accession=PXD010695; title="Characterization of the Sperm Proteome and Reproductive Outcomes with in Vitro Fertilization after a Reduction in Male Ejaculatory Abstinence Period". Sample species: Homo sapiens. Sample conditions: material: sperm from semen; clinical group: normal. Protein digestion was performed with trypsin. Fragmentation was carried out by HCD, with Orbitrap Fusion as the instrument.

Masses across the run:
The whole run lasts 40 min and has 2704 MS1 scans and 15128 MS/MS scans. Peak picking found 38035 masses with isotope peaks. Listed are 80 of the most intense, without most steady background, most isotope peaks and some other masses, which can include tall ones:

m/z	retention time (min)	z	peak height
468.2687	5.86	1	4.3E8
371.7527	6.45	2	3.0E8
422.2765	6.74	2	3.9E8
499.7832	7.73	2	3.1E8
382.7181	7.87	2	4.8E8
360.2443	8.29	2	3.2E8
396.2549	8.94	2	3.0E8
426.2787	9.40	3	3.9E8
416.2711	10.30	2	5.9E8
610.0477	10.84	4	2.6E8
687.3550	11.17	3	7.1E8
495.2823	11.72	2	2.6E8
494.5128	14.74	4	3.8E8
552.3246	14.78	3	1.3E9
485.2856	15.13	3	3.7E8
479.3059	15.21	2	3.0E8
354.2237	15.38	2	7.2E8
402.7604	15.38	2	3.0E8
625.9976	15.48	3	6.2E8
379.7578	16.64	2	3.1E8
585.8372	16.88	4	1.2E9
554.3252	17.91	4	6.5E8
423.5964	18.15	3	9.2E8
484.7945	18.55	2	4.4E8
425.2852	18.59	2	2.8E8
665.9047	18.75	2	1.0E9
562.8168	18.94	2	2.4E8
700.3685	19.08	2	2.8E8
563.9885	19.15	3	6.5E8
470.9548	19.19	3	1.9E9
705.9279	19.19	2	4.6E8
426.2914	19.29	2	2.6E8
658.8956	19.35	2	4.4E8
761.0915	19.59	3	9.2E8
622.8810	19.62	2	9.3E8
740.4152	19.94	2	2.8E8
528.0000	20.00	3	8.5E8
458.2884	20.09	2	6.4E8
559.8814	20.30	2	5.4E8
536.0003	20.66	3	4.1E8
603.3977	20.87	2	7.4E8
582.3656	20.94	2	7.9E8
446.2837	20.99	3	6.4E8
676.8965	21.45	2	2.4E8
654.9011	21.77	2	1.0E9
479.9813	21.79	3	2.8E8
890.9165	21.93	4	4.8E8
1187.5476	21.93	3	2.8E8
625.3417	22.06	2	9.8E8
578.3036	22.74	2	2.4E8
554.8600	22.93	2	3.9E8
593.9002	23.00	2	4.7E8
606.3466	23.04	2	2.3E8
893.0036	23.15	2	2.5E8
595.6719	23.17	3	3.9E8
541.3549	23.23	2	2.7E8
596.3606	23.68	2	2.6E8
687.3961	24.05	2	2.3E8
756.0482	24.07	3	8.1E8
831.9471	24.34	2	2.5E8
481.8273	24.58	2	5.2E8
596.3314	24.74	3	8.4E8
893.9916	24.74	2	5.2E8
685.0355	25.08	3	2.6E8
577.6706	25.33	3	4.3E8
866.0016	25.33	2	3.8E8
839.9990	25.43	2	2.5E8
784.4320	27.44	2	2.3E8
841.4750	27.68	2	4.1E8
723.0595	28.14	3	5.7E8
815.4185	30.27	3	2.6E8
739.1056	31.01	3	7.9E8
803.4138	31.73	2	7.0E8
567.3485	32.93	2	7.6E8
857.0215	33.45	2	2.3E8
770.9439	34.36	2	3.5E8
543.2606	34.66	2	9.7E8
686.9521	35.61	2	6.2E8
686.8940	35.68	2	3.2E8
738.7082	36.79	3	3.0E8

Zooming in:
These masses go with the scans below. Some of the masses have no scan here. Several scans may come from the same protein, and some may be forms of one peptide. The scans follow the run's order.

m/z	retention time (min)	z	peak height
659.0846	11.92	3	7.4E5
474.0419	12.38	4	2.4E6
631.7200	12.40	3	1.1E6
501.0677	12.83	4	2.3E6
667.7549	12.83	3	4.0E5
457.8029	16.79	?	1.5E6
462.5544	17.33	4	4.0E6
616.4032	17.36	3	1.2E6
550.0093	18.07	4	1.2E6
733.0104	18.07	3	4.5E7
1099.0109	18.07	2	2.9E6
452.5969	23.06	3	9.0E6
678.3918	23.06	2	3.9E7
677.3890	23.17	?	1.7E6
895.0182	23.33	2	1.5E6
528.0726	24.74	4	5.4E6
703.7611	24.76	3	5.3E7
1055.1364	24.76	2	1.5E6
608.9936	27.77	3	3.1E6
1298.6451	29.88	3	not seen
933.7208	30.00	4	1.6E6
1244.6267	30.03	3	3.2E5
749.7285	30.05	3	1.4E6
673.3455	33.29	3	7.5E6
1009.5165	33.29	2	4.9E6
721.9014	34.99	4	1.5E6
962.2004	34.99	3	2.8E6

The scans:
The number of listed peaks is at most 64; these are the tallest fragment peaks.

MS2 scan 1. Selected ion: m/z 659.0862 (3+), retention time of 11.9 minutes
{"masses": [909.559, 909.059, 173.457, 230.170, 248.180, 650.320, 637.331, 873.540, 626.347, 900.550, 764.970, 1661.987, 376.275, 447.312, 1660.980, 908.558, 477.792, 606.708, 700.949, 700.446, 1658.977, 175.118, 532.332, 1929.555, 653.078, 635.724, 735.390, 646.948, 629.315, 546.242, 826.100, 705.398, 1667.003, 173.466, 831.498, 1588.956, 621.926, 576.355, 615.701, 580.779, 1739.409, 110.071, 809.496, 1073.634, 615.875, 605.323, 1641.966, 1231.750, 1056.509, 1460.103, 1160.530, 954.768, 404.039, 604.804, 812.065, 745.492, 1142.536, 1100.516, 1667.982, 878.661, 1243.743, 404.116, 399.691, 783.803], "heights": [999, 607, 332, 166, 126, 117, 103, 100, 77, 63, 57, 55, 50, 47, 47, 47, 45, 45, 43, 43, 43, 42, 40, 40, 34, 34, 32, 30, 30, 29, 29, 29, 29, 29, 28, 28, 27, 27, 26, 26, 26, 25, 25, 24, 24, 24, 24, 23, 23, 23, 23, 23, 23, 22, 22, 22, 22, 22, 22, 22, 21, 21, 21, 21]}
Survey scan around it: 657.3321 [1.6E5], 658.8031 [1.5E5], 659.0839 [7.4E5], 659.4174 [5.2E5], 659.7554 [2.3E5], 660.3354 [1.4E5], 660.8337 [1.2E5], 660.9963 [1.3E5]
Assignment: [+229.1629]-AK[+229.1629]SPAK[+229.1629]EEAK[+229.1629]
Assignment confidence: 70%
Marked peaks:
- 230.170: whole tag
- 376.275: y(1)
- 447.312: y(2)
- 576.355: y(3)
- 615.875: y(7)++
- 653.078: p-H2O+++
- 700.446: b(7)++
- 700.949: b(7)++ iso1
- 705.398: y(4)
- 745.492: b(3)
- 764.970: b(8)++

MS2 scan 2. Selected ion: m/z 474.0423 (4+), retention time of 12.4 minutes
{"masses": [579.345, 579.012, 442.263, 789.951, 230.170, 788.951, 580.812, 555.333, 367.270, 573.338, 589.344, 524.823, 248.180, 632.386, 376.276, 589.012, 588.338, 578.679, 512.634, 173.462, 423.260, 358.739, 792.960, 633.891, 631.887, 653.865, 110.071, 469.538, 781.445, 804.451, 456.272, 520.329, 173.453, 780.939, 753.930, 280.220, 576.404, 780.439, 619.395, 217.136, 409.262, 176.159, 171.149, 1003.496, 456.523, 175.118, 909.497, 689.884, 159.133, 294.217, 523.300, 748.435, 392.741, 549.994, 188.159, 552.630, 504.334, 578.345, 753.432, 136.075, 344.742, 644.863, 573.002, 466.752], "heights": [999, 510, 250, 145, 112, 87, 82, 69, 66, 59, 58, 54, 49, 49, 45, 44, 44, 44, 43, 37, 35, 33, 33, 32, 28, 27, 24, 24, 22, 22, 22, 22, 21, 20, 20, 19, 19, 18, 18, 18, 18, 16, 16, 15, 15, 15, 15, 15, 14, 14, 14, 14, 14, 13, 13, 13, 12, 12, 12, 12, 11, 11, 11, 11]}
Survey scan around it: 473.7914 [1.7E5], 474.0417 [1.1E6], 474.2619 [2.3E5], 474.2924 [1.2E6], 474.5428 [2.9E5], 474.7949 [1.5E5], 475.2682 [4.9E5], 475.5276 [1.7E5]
Assignment: [+229.1629]-K[+229.1629]EEAEDK[+229.1629]K[+229.1629]
Assignment confidence: 90%
Marked peaks:
- 230.170: whole tag
- 294.217: b(1)++
- 358.739: b(2)++
- 367.270: y(2)++
- 376.276: y(1)
- 423.260: b(3)++
- 469.538: p-H2O++++
- 523.300: b(5)++
- 524.823: y(5)++
- 580.812: b(6)++
- 589.344: y(6)++
- 644.863: y(7)-H2O++
- 653.865: y(7)++

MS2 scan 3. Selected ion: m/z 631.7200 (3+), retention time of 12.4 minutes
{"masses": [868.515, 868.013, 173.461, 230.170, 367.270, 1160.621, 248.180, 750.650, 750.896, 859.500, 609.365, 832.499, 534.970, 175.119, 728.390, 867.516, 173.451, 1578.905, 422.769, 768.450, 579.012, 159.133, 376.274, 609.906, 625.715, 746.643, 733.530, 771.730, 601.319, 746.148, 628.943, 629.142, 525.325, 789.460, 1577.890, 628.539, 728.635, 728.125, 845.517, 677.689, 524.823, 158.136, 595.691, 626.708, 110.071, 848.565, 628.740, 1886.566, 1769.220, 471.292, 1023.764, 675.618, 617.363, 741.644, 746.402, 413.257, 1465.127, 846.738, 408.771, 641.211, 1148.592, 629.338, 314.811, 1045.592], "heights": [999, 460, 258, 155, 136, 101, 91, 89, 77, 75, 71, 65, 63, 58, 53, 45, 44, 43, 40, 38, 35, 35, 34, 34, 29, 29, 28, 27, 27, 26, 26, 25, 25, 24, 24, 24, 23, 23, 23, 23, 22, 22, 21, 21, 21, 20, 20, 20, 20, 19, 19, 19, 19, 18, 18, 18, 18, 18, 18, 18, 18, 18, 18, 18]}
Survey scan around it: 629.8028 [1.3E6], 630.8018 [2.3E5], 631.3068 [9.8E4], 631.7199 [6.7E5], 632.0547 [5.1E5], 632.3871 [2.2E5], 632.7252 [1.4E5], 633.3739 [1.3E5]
The same neutral mass as scan 2, in a different charge state and at about the same time. Recurring here: scan 2's y(1), y(2)++ and y(5)++.
Assignment: [+229.1629]-K[+229.1629]EEAEDK[+229.1629]K[+229.1629]
Assignment confidence: 90%
Marked peaks:
- 230.170: whole tag
- 367.270: y(2)++
- 376.274: y(1)
- 524.823: y(5)++
- 525.325: y(5)++ iso1
- 625.715: p-H2O+++
- 733.530: y(2)
- 845.517: b(3)
- 848.565: y(3)
- 1045.592: b(5)
- 1160.621: b(6)

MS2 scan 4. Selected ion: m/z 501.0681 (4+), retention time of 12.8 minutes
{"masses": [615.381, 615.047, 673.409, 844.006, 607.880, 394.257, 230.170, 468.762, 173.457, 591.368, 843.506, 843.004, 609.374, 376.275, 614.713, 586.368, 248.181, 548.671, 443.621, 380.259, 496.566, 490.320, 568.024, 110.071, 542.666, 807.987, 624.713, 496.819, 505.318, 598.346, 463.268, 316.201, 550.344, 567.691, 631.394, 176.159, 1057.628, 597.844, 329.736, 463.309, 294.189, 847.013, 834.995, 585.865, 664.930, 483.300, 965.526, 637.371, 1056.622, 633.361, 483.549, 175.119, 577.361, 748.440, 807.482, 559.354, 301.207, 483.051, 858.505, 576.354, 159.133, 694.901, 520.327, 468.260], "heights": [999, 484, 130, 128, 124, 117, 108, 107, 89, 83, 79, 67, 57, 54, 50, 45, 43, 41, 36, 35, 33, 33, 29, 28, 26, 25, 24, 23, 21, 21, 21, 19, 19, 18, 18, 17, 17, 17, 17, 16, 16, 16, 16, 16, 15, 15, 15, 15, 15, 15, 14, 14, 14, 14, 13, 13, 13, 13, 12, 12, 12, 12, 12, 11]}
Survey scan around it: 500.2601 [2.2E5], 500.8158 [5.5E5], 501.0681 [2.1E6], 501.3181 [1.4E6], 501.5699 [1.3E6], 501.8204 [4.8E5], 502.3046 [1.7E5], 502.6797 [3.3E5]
Assignment: [+229.1629]-AK[+229.1629]EPSK[+229.1629]PAEK[+229.1629]
Assignment confidence: 99%
Marked peaks:
- 230.170: whole tag
- 301.207: b(1)
- 329.736: b(2)++
- 376.275: y(1)
- 394.257: b(3)++
- 443.621: b(6)+++
- 496.566: p-H2O++++
- 496.819: p-H2O++++ iso1
- 505.318: y(2)
- 542.666: b(9)+++
- 550.344: y(6)-H2O++
- 559.354: y(6)++
- 567.691: y(9)+++
- 568.024: y(9)+++ iso1
- 576.354: y(3)
- 607.880: y(7)++
- 664.930: b(6)++
- 673.409: y(4)

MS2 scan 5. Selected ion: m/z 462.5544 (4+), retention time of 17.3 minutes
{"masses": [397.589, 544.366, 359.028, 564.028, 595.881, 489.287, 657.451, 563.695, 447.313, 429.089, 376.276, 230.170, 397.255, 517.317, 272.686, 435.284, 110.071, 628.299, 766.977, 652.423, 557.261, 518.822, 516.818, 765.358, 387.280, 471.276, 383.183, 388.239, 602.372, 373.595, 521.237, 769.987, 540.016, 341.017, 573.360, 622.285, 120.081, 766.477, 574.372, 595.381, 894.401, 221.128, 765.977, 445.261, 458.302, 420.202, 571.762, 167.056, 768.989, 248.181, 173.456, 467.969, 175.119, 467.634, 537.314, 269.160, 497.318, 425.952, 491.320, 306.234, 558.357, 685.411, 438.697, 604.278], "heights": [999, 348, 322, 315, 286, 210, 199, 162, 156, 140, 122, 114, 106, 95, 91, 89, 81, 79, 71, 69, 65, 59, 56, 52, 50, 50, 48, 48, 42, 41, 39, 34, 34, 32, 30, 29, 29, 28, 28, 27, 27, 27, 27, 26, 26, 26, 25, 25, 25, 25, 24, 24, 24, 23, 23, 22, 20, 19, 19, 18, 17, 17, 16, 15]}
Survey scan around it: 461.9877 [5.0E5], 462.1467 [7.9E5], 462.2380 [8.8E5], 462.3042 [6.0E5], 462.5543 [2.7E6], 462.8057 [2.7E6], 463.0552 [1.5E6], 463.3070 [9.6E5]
Assignment: [+229.1629]-K[+229.1629]K[+229.1629]MDIPAK[+229.1629]
Assignment confidence: 95%
Marked peaks:
- 230.170: whole tag
- 272.686: y(3)++
- 376.276: y(1)
- 397.589: b(4)+++
- 435.284: b(5)+++
- 447.313: y(2)
- 458.302: p-NH3++++
- 467.634: b(6)+++
- 467.969: b(6)+++ iso1
- 544.366: y(3)
- 595.881: b(4)++
- 652.423: b(5)++
- 657.451: y(4)
Apparently also in the isolation window: [+229.1629]-TGTITTFEHAHNMR/4 at m/z 461.99, with y(1) 175.119, b(2) 388.239, y(3) 420.202, b(3) 489.287, y(4) 557.261, b(4) 602.372, y(5) 628.299, y(6) 765.358, y(7) 894.401

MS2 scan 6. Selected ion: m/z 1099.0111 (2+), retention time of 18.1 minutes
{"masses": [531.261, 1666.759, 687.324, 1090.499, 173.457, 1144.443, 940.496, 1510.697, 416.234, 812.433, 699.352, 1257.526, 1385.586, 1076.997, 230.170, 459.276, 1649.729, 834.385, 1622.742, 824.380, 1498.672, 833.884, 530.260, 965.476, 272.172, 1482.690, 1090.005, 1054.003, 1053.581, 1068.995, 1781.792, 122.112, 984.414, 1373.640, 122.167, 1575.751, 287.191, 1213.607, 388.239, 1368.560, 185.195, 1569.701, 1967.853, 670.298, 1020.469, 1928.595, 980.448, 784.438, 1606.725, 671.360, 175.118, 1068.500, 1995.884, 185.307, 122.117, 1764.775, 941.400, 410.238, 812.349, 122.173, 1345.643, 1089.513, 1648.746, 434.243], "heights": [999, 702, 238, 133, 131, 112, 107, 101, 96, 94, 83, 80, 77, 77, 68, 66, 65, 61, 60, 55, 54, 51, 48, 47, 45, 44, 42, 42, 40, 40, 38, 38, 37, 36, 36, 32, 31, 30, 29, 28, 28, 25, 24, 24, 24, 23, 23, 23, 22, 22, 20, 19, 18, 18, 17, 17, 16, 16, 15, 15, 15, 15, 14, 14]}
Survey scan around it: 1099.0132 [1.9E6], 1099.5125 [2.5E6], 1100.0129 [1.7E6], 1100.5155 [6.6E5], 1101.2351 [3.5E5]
Assignment: [+229.1629]-GEDPALQIC[+57.0215]C[+57.0215]HPGC[+57.0215]TPR
Assignment confidence: 99%
Marked peaks:
- 175.118: y(1)
- 230.170: whole tag
- 272.172: y(2)
- 287.191: b(1)
- 388.239: a(2)
- 410.238: int(PALQ)
- 416.234: b(2)
- 531.261: b(3)
- 670.298: y(6)-NH3
- 671.360: a(5)
- 687.324: y(6)
- 699.352: b(5)
- 784.438: a(6)
- 812.433: b(6)
- 824.380: y(7)
- 833.884: y(14)++
- 834.385: y(14)++ iso1
- 940.496: b(7)
- 984.414: y(8)
- 1053.581: b(8)
- 1090.005: p-H2O++
- 1090.499: p-NH3++
- 1144.443: y(9)
- 1213.607: b(9)
- 1257.526: y(10)
- 1345.643: a(10)
- 1368.560: y(11)-NH3
- 1373.640: b(10)
- 1385.586: y(11)
- 1498.672: y(12)
- 1510.697: b(11)
- 1569.701: y(13)
- 1648.746: y(14)-H2O
- 1649.729: y(14)-NH3
- 1666.759: y(14)
- 1764.775: y(15)-NH3
- 1781.792: y(15)

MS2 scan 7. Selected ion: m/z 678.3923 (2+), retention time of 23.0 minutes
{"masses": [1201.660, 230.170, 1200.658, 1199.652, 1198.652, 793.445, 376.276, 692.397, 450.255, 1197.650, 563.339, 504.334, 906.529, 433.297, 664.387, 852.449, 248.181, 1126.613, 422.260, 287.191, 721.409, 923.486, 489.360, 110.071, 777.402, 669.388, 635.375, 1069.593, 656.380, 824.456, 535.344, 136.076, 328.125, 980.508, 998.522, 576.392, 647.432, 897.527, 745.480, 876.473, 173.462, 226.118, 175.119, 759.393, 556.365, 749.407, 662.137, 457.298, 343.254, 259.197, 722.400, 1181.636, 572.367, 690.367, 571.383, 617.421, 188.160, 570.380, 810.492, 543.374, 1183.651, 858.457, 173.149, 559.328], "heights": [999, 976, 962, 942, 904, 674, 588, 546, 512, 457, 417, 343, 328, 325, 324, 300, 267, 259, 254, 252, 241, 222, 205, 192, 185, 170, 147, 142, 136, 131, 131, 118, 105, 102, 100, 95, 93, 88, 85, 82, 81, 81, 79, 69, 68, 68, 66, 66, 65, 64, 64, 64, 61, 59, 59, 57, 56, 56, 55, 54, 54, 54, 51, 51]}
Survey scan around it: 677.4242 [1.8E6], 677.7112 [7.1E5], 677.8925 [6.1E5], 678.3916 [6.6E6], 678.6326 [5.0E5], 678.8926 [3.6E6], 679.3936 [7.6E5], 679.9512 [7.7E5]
Assignment: [+229.1629]-GYLTGMAGK[+229.1629]
Assignment confidence: 99%
Marked peaks:
- 136.076: Imm-Y
- 230.170: whole tag
- 259.197: a(1)
- 287.191: b(1)
- 376.276: y(1)
- 422.260: a(2)
- 433.297: y(2)
- 450.255: b(2)
- 504.334: y(3)
- 535.344: a(3)
- 563.339: b(3)
- 635.375: y(4)
- 664.387: b(4)
- 669.388: p-H2O++
- 692.397: y(5)
- 721.409: b(5)
- 793.445: y(6)
- 824.456: a(6)
- 852.449: b(6)
- 906.529: y(7)
- 923.486: b(7)
- 980.508: b(8)
- 1069.593: y(8)

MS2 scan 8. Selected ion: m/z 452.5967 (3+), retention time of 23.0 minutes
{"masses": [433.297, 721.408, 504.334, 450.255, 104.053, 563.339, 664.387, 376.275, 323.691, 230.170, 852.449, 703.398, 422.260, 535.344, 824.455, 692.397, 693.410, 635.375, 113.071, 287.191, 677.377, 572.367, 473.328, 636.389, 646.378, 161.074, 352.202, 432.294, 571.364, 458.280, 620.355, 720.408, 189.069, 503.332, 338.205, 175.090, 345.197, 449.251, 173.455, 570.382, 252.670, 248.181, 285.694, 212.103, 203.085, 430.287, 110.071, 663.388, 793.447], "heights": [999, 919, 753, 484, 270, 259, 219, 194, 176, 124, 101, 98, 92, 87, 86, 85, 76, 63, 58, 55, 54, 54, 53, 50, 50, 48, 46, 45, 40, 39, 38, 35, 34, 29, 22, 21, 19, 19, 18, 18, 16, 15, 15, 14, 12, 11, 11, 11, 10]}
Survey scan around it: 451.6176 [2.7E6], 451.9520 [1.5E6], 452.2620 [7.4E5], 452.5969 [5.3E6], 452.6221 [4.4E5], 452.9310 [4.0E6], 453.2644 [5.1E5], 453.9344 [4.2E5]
The same neutral mass as scan 7, in a different charge state and at about the same time. The peaks in common include that scan's b(5), b(6), y(1), y(2), y(3), y(4), y(5) and y(6).
Assignment: [+229.1629]-GYLTGMAGK[+229.1629]
Assignment confidence: 99%
Marked peaks:
- 104.053: Imm-M
- 161.074: int(GM-CO)
- 175.090: int(MA-CO)
- 189.069: int(GM)
- 203.085: int(MA)
- 230.170: whole tag
- 252.670: y(3)++
- 287.191: b(1)
- 376.275: y(1)
- 422.260: a(2)
- 433.297: y(2)
- 450.255: b(2)
- 504.334: y(3)
- 535.344: a(3)
- 563.339: b(3)
- 635.375: y(4)
- 636.389: a(4)
- 646.378: b(4)-H2O
- 664.387: b(4)
- 692.397: y(5)
- 693.410: a(5)
- 703.398: b(5)-H2O
- 721.408: b(5)
- 793.447: y(6)
- 824.455: a(6)
- 852.449: b(6)

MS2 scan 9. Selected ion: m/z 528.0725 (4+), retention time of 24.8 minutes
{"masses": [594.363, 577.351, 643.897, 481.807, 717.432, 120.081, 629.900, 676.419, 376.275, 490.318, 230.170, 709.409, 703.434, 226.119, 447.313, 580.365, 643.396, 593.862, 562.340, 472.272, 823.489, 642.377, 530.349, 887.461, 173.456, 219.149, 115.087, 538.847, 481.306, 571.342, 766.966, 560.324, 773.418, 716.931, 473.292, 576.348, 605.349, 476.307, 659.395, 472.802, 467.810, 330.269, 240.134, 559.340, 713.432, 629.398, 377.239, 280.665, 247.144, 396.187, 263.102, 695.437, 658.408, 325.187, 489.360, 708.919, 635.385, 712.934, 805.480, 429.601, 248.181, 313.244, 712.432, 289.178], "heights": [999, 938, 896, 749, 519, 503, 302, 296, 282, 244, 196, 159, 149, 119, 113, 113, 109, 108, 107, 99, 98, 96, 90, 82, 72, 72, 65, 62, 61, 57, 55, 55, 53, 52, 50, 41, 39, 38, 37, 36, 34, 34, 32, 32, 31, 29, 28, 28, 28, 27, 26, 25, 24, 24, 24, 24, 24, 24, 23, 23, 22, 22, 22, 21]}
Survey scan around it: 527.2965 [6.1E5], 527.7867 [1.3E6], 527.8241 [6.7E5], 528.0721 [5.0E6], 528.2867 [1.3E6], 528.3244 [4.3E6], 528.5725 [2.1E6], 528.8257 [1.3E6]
Assignment: [+229.1629]-FVEK[+229.1629]PQVFVSNK[+229.1629]
Assignment confidence: 99%
Marked peaks:
- 120.081: Imm-F
- 219.149: int(VF-CO)
- 226.119: int(PQ)
- 230.170: whole tag
- 247.144: int(VF)
- 280.665: y(3)-NH3++
- 289.178: y(3)++
- 325.187: int(PQV)
- 376.275: y(1)
- 377.239: b(1)
- 472.802: b(4)-H2O++
- 473.292: y(2)-NH3
- 476.307: b(2)
- 481.807: b(4)++
- 490.318: y(2)
- 559.340: y(3)-H2O
- 560.324: y(3)-NH3
- 577.351: y(3)
- 594.363: b(6)++
- 605.349: b(3)
- 635.385: b(7)-NH3++
- 643.897: b(7)++
- 658.408: y(4)-H2O
- 659.395: y(4)-NH3
- 676.419: y(4)
- 708.919: b(8)-NH3++
- 717.432: b(8)++
- 766.966: b(9)++
- 805.480: y(5)-H2O
- 823.489: y(5)

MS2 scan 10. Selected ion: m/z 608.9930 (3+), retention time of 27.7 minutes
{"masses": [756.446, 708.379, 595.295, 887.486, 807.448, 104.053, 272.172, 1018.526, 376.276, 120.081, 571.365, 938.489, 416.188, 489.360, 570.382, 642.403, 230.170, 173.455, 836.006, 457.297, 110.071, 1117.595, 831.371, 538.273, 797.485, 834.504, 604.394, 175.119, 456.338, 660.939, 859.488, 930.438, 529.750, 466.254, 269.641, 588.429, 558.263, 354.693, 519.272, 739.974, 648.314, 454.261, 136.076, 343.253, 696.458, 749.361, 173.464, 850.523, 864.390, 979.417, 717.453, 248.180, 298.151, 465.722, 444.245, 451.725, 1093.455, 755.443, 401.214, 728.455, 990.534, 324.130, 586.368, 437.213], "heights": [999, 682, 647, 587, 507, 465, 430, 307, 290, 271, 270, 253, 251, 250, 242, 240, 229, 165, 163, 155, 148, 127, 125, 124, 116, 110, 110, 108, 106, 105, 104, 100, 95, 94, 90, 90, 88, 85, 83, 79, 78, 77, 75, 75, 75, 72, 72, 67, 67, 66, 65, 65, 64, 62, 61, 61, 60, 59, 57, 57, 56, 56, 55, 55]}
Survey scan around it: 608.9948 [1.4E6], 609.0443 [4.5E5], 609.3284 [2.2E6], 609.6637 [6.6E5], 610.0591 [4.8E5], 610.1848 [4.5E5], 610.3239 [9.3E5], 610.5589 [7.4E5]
Assignment: [+229.1629]-LIN[+0.9840]ANMMVLGHEPR
Assignment confidence: 95%
Marked peaks:
- 104.053: Imm-M
- 110.071: Imm-H
- 175.119: y(1)
- 230.170: whole tag
- 269.641: y(4)++
- 272.172: y(2)
- 298.151: y(5)++
- 324.130: int(GHE)
- 343.253: b(1)
- 354.693: y(6)++
- 401.214: y(3)
- 437.213: int(LGHE)
- 456.338: b(2)
- 538.273: y(4)
- 571.365: b(3)
- 595.295: y(5)
- 642.403: b(4)
- 708.379: y(6)
- 728.455: a(5)
- 756.446: b(5)
- 807.448: y(7)
- 859.488: a(6)
- 887.486: b(6)
- 938.489: y(8)
- 990.534: a(7)
- 1018.526: b(7)
- 1117.595: b(8)

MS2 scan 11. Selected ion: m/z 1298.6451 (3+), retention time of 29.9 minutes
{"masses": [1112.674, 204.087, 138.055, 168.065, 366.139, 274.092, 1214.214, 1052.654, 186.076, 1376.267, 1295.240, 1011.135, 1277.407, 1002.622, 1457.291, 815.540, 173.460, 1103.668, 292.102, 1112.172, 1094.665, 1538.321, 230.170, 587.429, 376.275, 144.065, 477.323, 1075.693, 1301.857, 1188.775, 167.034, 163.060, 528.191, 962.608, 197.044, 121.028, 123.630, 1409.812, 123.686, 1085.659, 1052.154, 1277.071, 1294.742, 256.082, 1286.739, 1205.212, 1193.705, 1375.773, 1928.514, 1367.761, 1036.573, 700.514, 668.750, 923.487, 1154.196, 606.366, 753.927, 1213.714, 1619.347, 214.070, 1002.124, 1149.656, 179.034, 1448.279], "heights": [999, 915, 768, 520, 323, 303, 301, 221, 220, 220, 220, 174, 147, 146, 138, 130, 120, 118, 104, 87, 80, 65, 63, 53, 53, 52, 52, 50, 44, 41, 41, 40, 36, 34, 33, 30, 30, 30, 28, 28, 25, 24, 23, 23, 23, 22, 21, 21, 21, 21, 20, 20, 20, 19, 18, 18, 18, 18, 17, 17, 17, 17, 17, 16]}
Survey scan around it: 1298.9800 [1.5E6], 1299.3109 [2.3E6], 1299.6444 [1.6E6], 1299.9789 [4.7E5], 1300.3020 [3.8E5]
Assignment: [+229.1629]-K[+229.1629]LDFIILN[+1872.6505]ETK[+229.1629]
Assignment confidence: 90%
Marked peaks:
- 138.055: HexNAc fragment
- 144.065: HexNAc fragment
- 168.065: HexNAc-2H2O
- 186.076: HexNAc-H2O
- 204.087: HexNAc
- 230.170: whole tag
- 274.092: NeuAc-H2O
- 292.102: NeuAc
- 366.139: HexHexNAc
- 376.275: y(1)
- 477.323: y(2)
- 528.191: Hex2HexNAc
- 587.429: b(1)
- 606.366: y(3)
- 700.514: b(2)
- 815.540: b(3)
- 962.608: b(4)
- 1011.135: Y0++
- 1075.693: b(5)
- 1112.674: Y1++
- 1188.775: b(6)
- 1214.214: Y2++
- 1295.240: Y3++
- 1301.857: b(7)
- 1376.267: Y4++
- 1457.291: Y5++

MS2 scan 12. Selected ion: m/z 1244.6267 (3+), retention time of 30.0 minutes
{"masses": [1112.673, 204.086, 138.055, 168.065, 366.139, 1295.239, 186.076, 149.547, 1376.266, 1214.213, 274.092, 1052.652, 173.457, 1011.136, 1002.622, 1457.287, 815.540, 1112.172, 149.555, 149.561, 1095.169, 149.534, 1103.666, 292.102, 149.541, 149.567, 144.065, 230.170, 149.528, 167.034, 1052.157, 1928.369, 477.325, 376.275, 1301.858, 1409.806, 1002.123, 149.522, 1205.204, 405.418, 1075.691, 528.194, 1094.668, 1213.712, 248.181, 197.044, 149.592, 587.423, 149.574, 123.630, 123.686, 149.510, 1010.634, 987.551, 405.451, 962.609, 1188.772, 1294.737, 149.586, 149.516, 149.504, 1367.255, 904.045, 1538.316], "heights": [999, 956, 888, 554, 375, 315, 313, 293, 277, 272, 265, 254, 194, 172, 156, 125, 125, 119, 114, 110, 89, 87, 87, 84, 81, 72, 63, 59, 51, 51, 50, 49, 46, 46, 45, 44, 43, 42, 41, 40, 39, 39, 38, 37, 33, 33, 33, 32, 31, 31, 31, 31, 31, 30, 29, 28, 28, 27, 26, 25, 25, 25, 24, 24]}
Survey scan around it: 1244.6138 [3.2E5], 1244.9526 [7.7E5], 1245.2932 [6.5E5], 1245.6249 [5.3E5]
Assignment: [+229.1629]-K[+229.1629]LDFIILN[+1710.5977]ETK[+229.1629]
Assignment confidence: 90%
Marked peaks:
- 138.055: HexNAc fragment
- 144.065: HexNAc fragment
- 168.065: HexNAc-2H2O
- 186.076: HexNAc-H2O
- 204.086: HexNAc
- 230.170: whole tag
- 274.092: NeuAc-H2O
- 292.102: NeuAc
- 366.139: HexHexNAc
- 376.275: y(1)
- 477.325: y(2)
- 528.194: Hex2HexNAc
- 587.423: b(1)
- 815.540: b(3)
- 962.609: b(4)
- 1011.136: Y0++
- 1075.691: b(5)
- 1112.673: Y1++
- 1188.772: b(6)
- 1214.213: Y2++
- 1295.239: Y3++
- 1301.858: b(7)
- 1376.266: Y4++
- 1457.287: Y5++

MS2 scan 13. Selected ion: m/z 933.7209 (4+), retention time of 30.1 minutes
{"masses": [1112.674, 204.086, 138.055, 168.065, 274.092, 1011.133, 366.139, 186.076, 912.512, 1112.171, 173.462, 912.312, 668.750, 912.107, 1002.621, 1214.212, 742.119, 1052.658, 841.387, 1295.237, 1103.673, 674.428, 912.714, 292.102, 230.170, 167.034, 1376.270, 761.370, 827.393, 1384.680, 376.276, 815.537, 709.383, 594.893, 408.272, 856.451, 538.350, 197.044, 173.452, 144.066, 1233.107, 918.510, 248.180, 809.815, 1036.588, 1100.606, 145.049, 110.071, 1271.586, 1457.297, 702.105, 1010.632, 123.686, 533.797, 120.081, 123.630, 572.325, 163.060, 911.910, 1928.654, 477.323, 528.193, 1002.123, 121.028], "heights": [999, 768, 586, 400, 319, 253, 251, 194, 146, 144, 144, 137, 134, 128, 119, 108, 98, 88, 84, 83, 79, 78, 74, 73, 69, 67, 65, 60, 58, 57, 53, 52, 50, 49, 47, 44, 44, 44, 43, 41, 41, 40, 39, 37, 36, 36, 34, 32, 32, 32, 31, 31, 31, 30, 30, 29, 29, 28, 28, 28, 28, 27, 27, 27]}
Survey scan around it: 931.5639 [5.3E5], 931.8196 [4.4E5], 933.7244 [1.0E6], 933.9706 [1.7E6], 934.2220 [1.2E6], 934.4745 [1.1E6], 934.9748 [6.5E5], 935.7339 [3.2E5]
Assignment: [+229.1629]-K[+229.1629]LDFIILN[+1710.5977]ETK[+229.1629]
Assignment confidence: 90%
Marked peaks:
- 120.081: Imm-F
- 138.055: HexNAc fragment
- 144.066: HexNAc fragment
- 168.065: HexNAc-2H2O
- 186.076: HexNAc-H2O
- 204.086: HexNAc
- 230.170: whole tag
- 274.092: NeuAc-H2O
- 292.102: NeuAc
- 366.139: HexHexNAc
- 376.276: y(1)
- 408.272: b(3)++
- 477.323: y(2)
- 528.193: Hex2HexNAc
- 538.350: b(5)++
- 594.893: b(6)++
- 674.428: Y0+++
- 742.119: Y1+++
- 809.815: Y2+++
- 815.537: b(3)
- 1011.133: Y0++
- 1112.674: Y1++
- 1214.212: Y2++
- 1295.237: Y3++
- 1376.270: Y4++
- 1457.297: Y5++

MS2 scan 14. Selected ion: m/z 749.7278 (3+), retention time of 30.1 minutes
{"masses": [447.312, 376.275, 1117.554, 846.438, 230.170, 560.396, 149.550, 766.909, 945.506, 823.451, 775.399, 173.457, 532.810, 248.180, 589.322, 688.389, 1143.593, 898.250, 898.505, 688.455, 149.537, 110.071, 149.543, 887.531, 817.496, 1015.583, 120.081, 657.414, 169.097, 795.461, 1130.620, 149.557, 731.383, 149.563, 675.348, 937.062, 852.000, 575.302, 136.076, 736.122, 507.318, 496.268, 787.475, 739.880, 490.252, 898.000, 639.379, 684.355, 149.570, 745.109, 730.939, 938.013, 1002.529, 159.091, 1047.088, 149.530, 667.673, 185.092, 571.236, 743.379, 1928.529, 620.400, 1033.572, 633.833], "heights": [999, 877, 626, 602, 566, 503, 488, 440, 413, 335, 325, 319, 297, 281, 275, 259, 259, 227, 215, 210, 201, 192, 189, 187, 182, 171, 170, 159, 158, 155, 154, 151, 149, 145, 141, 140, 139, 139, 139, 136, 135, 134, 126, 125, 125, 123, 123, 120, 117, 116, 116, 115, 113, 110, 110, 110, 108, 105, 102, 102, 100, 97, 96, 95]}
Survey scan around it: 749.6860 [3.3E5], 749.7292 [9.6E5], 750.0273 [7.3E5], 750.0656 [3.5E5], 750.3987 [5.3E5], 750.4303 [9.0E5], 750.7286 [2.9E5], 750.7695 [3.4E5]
Assignment: [+229.1629]-MEVWAVGDPSEEQLAK[+229.1629]
Assignment confidence: 99%
Marked peaks:
- 159.091: Imm-W
- 230.170: whole tag
- 376.275: y(1)
- 447.312: y(2)
- 490.252: b(2)
- 560.396: y(3)
- 571.236: int(PSEEQ)
- 589.322: b(3)
- 688.455: y(4)
- 775.399: b(4)
- 817.496: y(5)
- 846.438: b(5)
- 945.506: b(6)
- 1002.529: b(7)
- 1033.572: y(7)
- 1117.554: b(8)
- 1130.620: y(8)

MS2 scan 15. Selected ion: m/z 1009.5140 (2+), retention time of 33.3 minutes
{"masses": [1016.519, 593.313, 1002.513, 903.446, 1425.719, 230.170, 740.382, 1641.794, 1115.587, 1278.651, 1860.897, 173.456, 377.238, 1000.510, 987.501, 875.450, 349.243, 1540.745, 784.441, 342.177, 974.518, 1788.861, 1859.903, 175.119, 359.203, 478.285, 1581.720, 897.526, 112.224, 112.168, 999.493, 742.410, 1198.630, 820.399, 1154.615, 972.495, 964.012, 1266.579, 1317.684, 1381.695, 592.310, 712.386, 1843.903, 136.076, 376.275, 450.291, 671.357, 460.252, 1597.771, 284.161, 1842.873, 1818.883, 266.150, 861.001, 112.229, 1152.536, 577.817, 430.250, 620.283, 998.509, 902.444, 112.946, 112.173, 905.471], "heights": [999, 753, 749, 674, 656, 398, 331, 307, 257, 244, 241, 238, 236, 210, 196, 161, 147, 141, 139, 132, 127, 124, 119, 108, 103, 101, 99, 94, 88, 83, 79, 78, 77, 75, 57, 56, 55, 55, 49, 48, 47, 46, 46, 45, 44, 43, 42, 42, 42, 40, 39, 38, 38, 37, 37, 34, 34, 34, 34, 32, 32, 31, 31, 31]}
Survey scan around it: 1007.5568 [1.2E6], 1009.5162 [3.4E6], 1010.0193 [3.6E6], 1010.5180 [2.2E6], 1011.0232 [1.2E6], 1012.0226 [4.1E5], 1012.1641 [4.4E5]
Assignment: [+229.1629]-FTDFYVPVSLC[+57.0215]TPSR
Assignment confidence: 99%
Marked peaks:
- 136.076: Imm-Y
- 175.119: y(1)
- 230.170: whole tag
- 266.150: int(PVS-H2O)
- 284.161: int(PVS)
- 342.177: y(3)-NH3
- 349.243: a(1)
- 359.203: y(3)
- 377.238: b(1)
- 450.291: a(2)
- 460.252: y(4)
- 478.285: b(2)
- 593.313: b(3)
- 620.283: y(5)
- 712.386: a(4)
- 740.382: b(4)
- 820.399: y(7)
- 875.450: a(5)
- 902.444: y(8)-NH3
- 903.446: b(5)
- 974.518: a(6)
- 998.509: y(9)-H2O
- 999.493: y(9)-NH3
- 1000.510: p-H2O++
- 1002.513: b(6)
- 1016.519: y(9)
- 1115.587: y(10)
- 1198.630: b(8)
- 1278.651: y(11)
- 1425.719: y(12)
- 1540.745: y(13)
- 1641.794: y(14)
- 1843.903: b(14)

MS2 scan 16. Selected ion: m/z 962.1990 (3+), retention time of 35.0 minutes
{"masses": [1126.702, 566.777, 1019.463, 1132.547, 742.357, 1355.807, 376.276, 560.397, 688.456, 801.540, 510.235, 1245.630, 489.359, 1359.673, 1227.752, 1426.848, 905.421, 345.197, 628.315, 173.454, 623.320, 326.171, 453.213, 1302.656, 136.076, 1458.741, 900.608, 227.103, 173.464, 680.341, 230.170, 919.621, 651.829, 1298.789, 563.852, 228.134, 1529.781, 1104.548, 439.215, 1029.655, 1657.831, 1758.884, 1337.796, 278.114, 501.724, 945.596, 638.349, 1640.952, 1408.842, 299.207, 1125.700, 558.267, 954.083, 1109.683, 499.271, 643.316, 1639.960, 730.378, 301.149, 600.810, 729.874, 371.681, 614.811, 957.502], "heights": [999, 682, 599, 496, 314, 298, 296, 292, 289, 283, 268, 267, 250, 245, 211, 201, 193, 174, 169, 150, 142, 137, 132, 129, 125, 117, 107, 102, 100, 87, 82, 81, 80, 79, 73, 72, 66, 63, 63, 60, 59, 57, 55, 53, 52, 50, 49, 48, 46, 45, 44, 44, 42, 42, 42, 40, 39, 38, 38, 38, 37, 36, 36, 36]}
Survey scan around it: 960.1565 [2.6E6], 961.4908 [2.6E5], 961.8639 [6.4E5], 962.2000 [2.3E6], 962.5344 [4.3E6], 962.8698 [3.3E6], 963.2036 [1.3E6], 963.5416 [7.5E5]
Assignment: [+229.1629]-DPGENYNLLGGVAGATPEVLQALK[+229.1629]
Assignment confidence: 99%
Marked peaks:
- 136.076: Imm-Y
- 227.103: int(PE)
- 228.134: int(NL)
- 230.170: whole tag
- 278.114: int(NY)
- 301.149: int(AGAT)
- 326.171: int(PEV)
- 345.197: b(1)
- 376.276: y(1)
- 489.359: y(2)
- 499.271: b(3)
- 560.397: y(3)
- 563.852: y(8)++
- 628.315: b(4)
- 638.349: int(PEVLQA)
- 688.456: y(4)
- 742.357: b(5)
- 801.540: y(5)
- 900.608: y(6)
- 905.421: b(6)
- 1019.463: b(7)
- 1029.655: y(7)
- 1104.548: a(8)
- 1109.683: y(8)-NH3
- 1126.702: y(8)
- 1132.547: b(8)
- 1227.752: y(9)
- 1245.630: b(9)
- 1298.789: y(10)
- 1302.656: b(10)
- 1337.796: y(11)-H2O
- 1355.807: y(11)
- 1359.673: b(11)
- 1408.842: y(12)-H2O
- 1426.848: y(12)
- 1458.741: b(12)
- 1529.781: b(13)
- 1639.960: y(15)
- 1640.952: y(15) iso1
- 1657.831: b(15)
- 1758.884: b(16)

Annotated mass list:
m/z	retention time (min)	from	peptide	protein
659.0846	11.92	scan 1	[+229.1629]-AK[+229.1629]SPAK[+229.1629]EEAK[+229.1629] (uncertain)	NEFH, if the peptide is right
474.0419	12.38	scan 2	[+229.1629]-K[+229.1629]EEAEDK[+229.1629]K[+229.1629]	NEFH
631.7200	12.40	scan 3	[+229.1629]-K[+229.1629]EEAEDK[+229.1629]K[+229.1629]	NEFH
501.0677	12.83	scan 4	[+229.1629]-AK[+229.1629]EPSK[+229.1629]PAEK[+229.1629]	NEFH
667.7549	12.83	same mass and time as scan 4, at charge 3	[+229.1629]-AK[+229.1629]EPSK[+229.1629]PAEK[+229.1629]	NEFH
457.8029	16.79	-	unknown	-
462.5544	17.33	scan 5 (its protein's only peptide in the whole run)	[+229.1629]-K[+229.1629]K[+229.1629]MDIPAK[+229.1629]	RO60 (rests on one peptide)
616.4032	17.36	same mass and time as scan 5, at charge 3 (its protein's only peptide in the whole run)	[+229.1629]-K[+229.1629]K[+229.1629]MDIPAK[+229.1629]	RO60 (rests on one peptide)
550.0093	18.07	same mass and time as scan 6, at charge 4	[+229.1629]-GEDPALQIC[+57.0215]C[+57.0215]HPGC[+57.0215]TPR	ARSA
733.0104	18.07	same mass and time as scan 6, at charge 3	[+229.1629]-GEDPALQIC[+57.0215]C[+57.0215]HPGC[+57.0215]TPR	ARSA
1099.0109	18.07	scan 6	[+229.1629]-GEDPALQIC[+57.0215]C[+57.0215]HPGC[+57.0215]TPR	ARSA
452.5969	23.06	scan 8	[+229.1629]-GYLTGMAGK[+229.1629]	ARSA
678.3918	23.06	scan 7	[+229.1629]-GYLTGMAGK[+229.1629]	ARSA
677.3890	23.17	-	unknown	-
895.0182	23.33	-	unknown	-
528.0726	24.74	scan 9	[+229.1629]-FVEK[+229.1629]PQVFVSNK[+229.1629]	GMPPB
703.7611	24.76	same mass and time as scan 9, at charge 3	[+229.1629]-FVEK[+229.1629]PQVFVSNK[+229.1629]	GMPPB
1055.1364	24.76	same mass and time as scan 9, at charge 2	[+229.1629]-FVEK[+229.1629]PQVFVSNK[+229.1629]	GMPPB
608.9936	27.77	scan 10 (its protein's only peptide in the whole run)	[+229.1629]-LIN[+0.9840]ANMMVLGHEPR	PSMD14 (rests on one peptide)
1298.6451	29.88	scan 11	[+229.1629]-K[+229.1629]LDFIILN[+1872.6505]ETK[+229.1629]	DPP4
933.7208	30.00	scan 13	[+229.1629]-K[+229.1629]LDFIILN[+1710.5977]ETK[+229.1629]	DPP4
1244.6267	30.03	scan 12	[+229.1629]-K[+229.1629]LDFIILN[+1710.5977]ETK[+229.1629]	DPP4
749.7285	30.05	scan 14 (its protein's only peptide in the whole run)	[+229.1629]-MEVWAVGDPSEEQLAK[+229.1629]	MEAK7 (rests on one peptide)
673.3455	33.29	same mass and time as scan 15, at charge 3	[+229.1629]-FTDFYVPVSLC[+57.0215]TPSR	ARSA
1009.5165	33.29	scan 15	[+229.1629]-FTDFYVPVSLC[+57.0215]TPSR	ARSA
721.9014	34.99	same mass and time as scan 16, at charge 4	[+229.1629]-DPGENYNLLGGVAGATPEVLQALK[+229.1629]	ARSA
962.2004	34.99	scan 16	[+229.1629]-DPGENYNLLGGVAGATPEVLQALK[+229.1629]	ARSA

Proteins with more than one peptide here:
- Scans 2, 3 and 4: 2 peptides of Neurofilament heavy polypeptide (NEFH, P12036). These scans cover residues 894-901 and 938-947 of its 1020 residues. Scan 1 may belong here too.
- Scans 6, 7, 8, 15 and 16: 4 peptides of Arylsulfatase A (ARSA, P15289). These scans cover residues 59-73, 115-123, 434-457 and 480-496 of its 507 residues.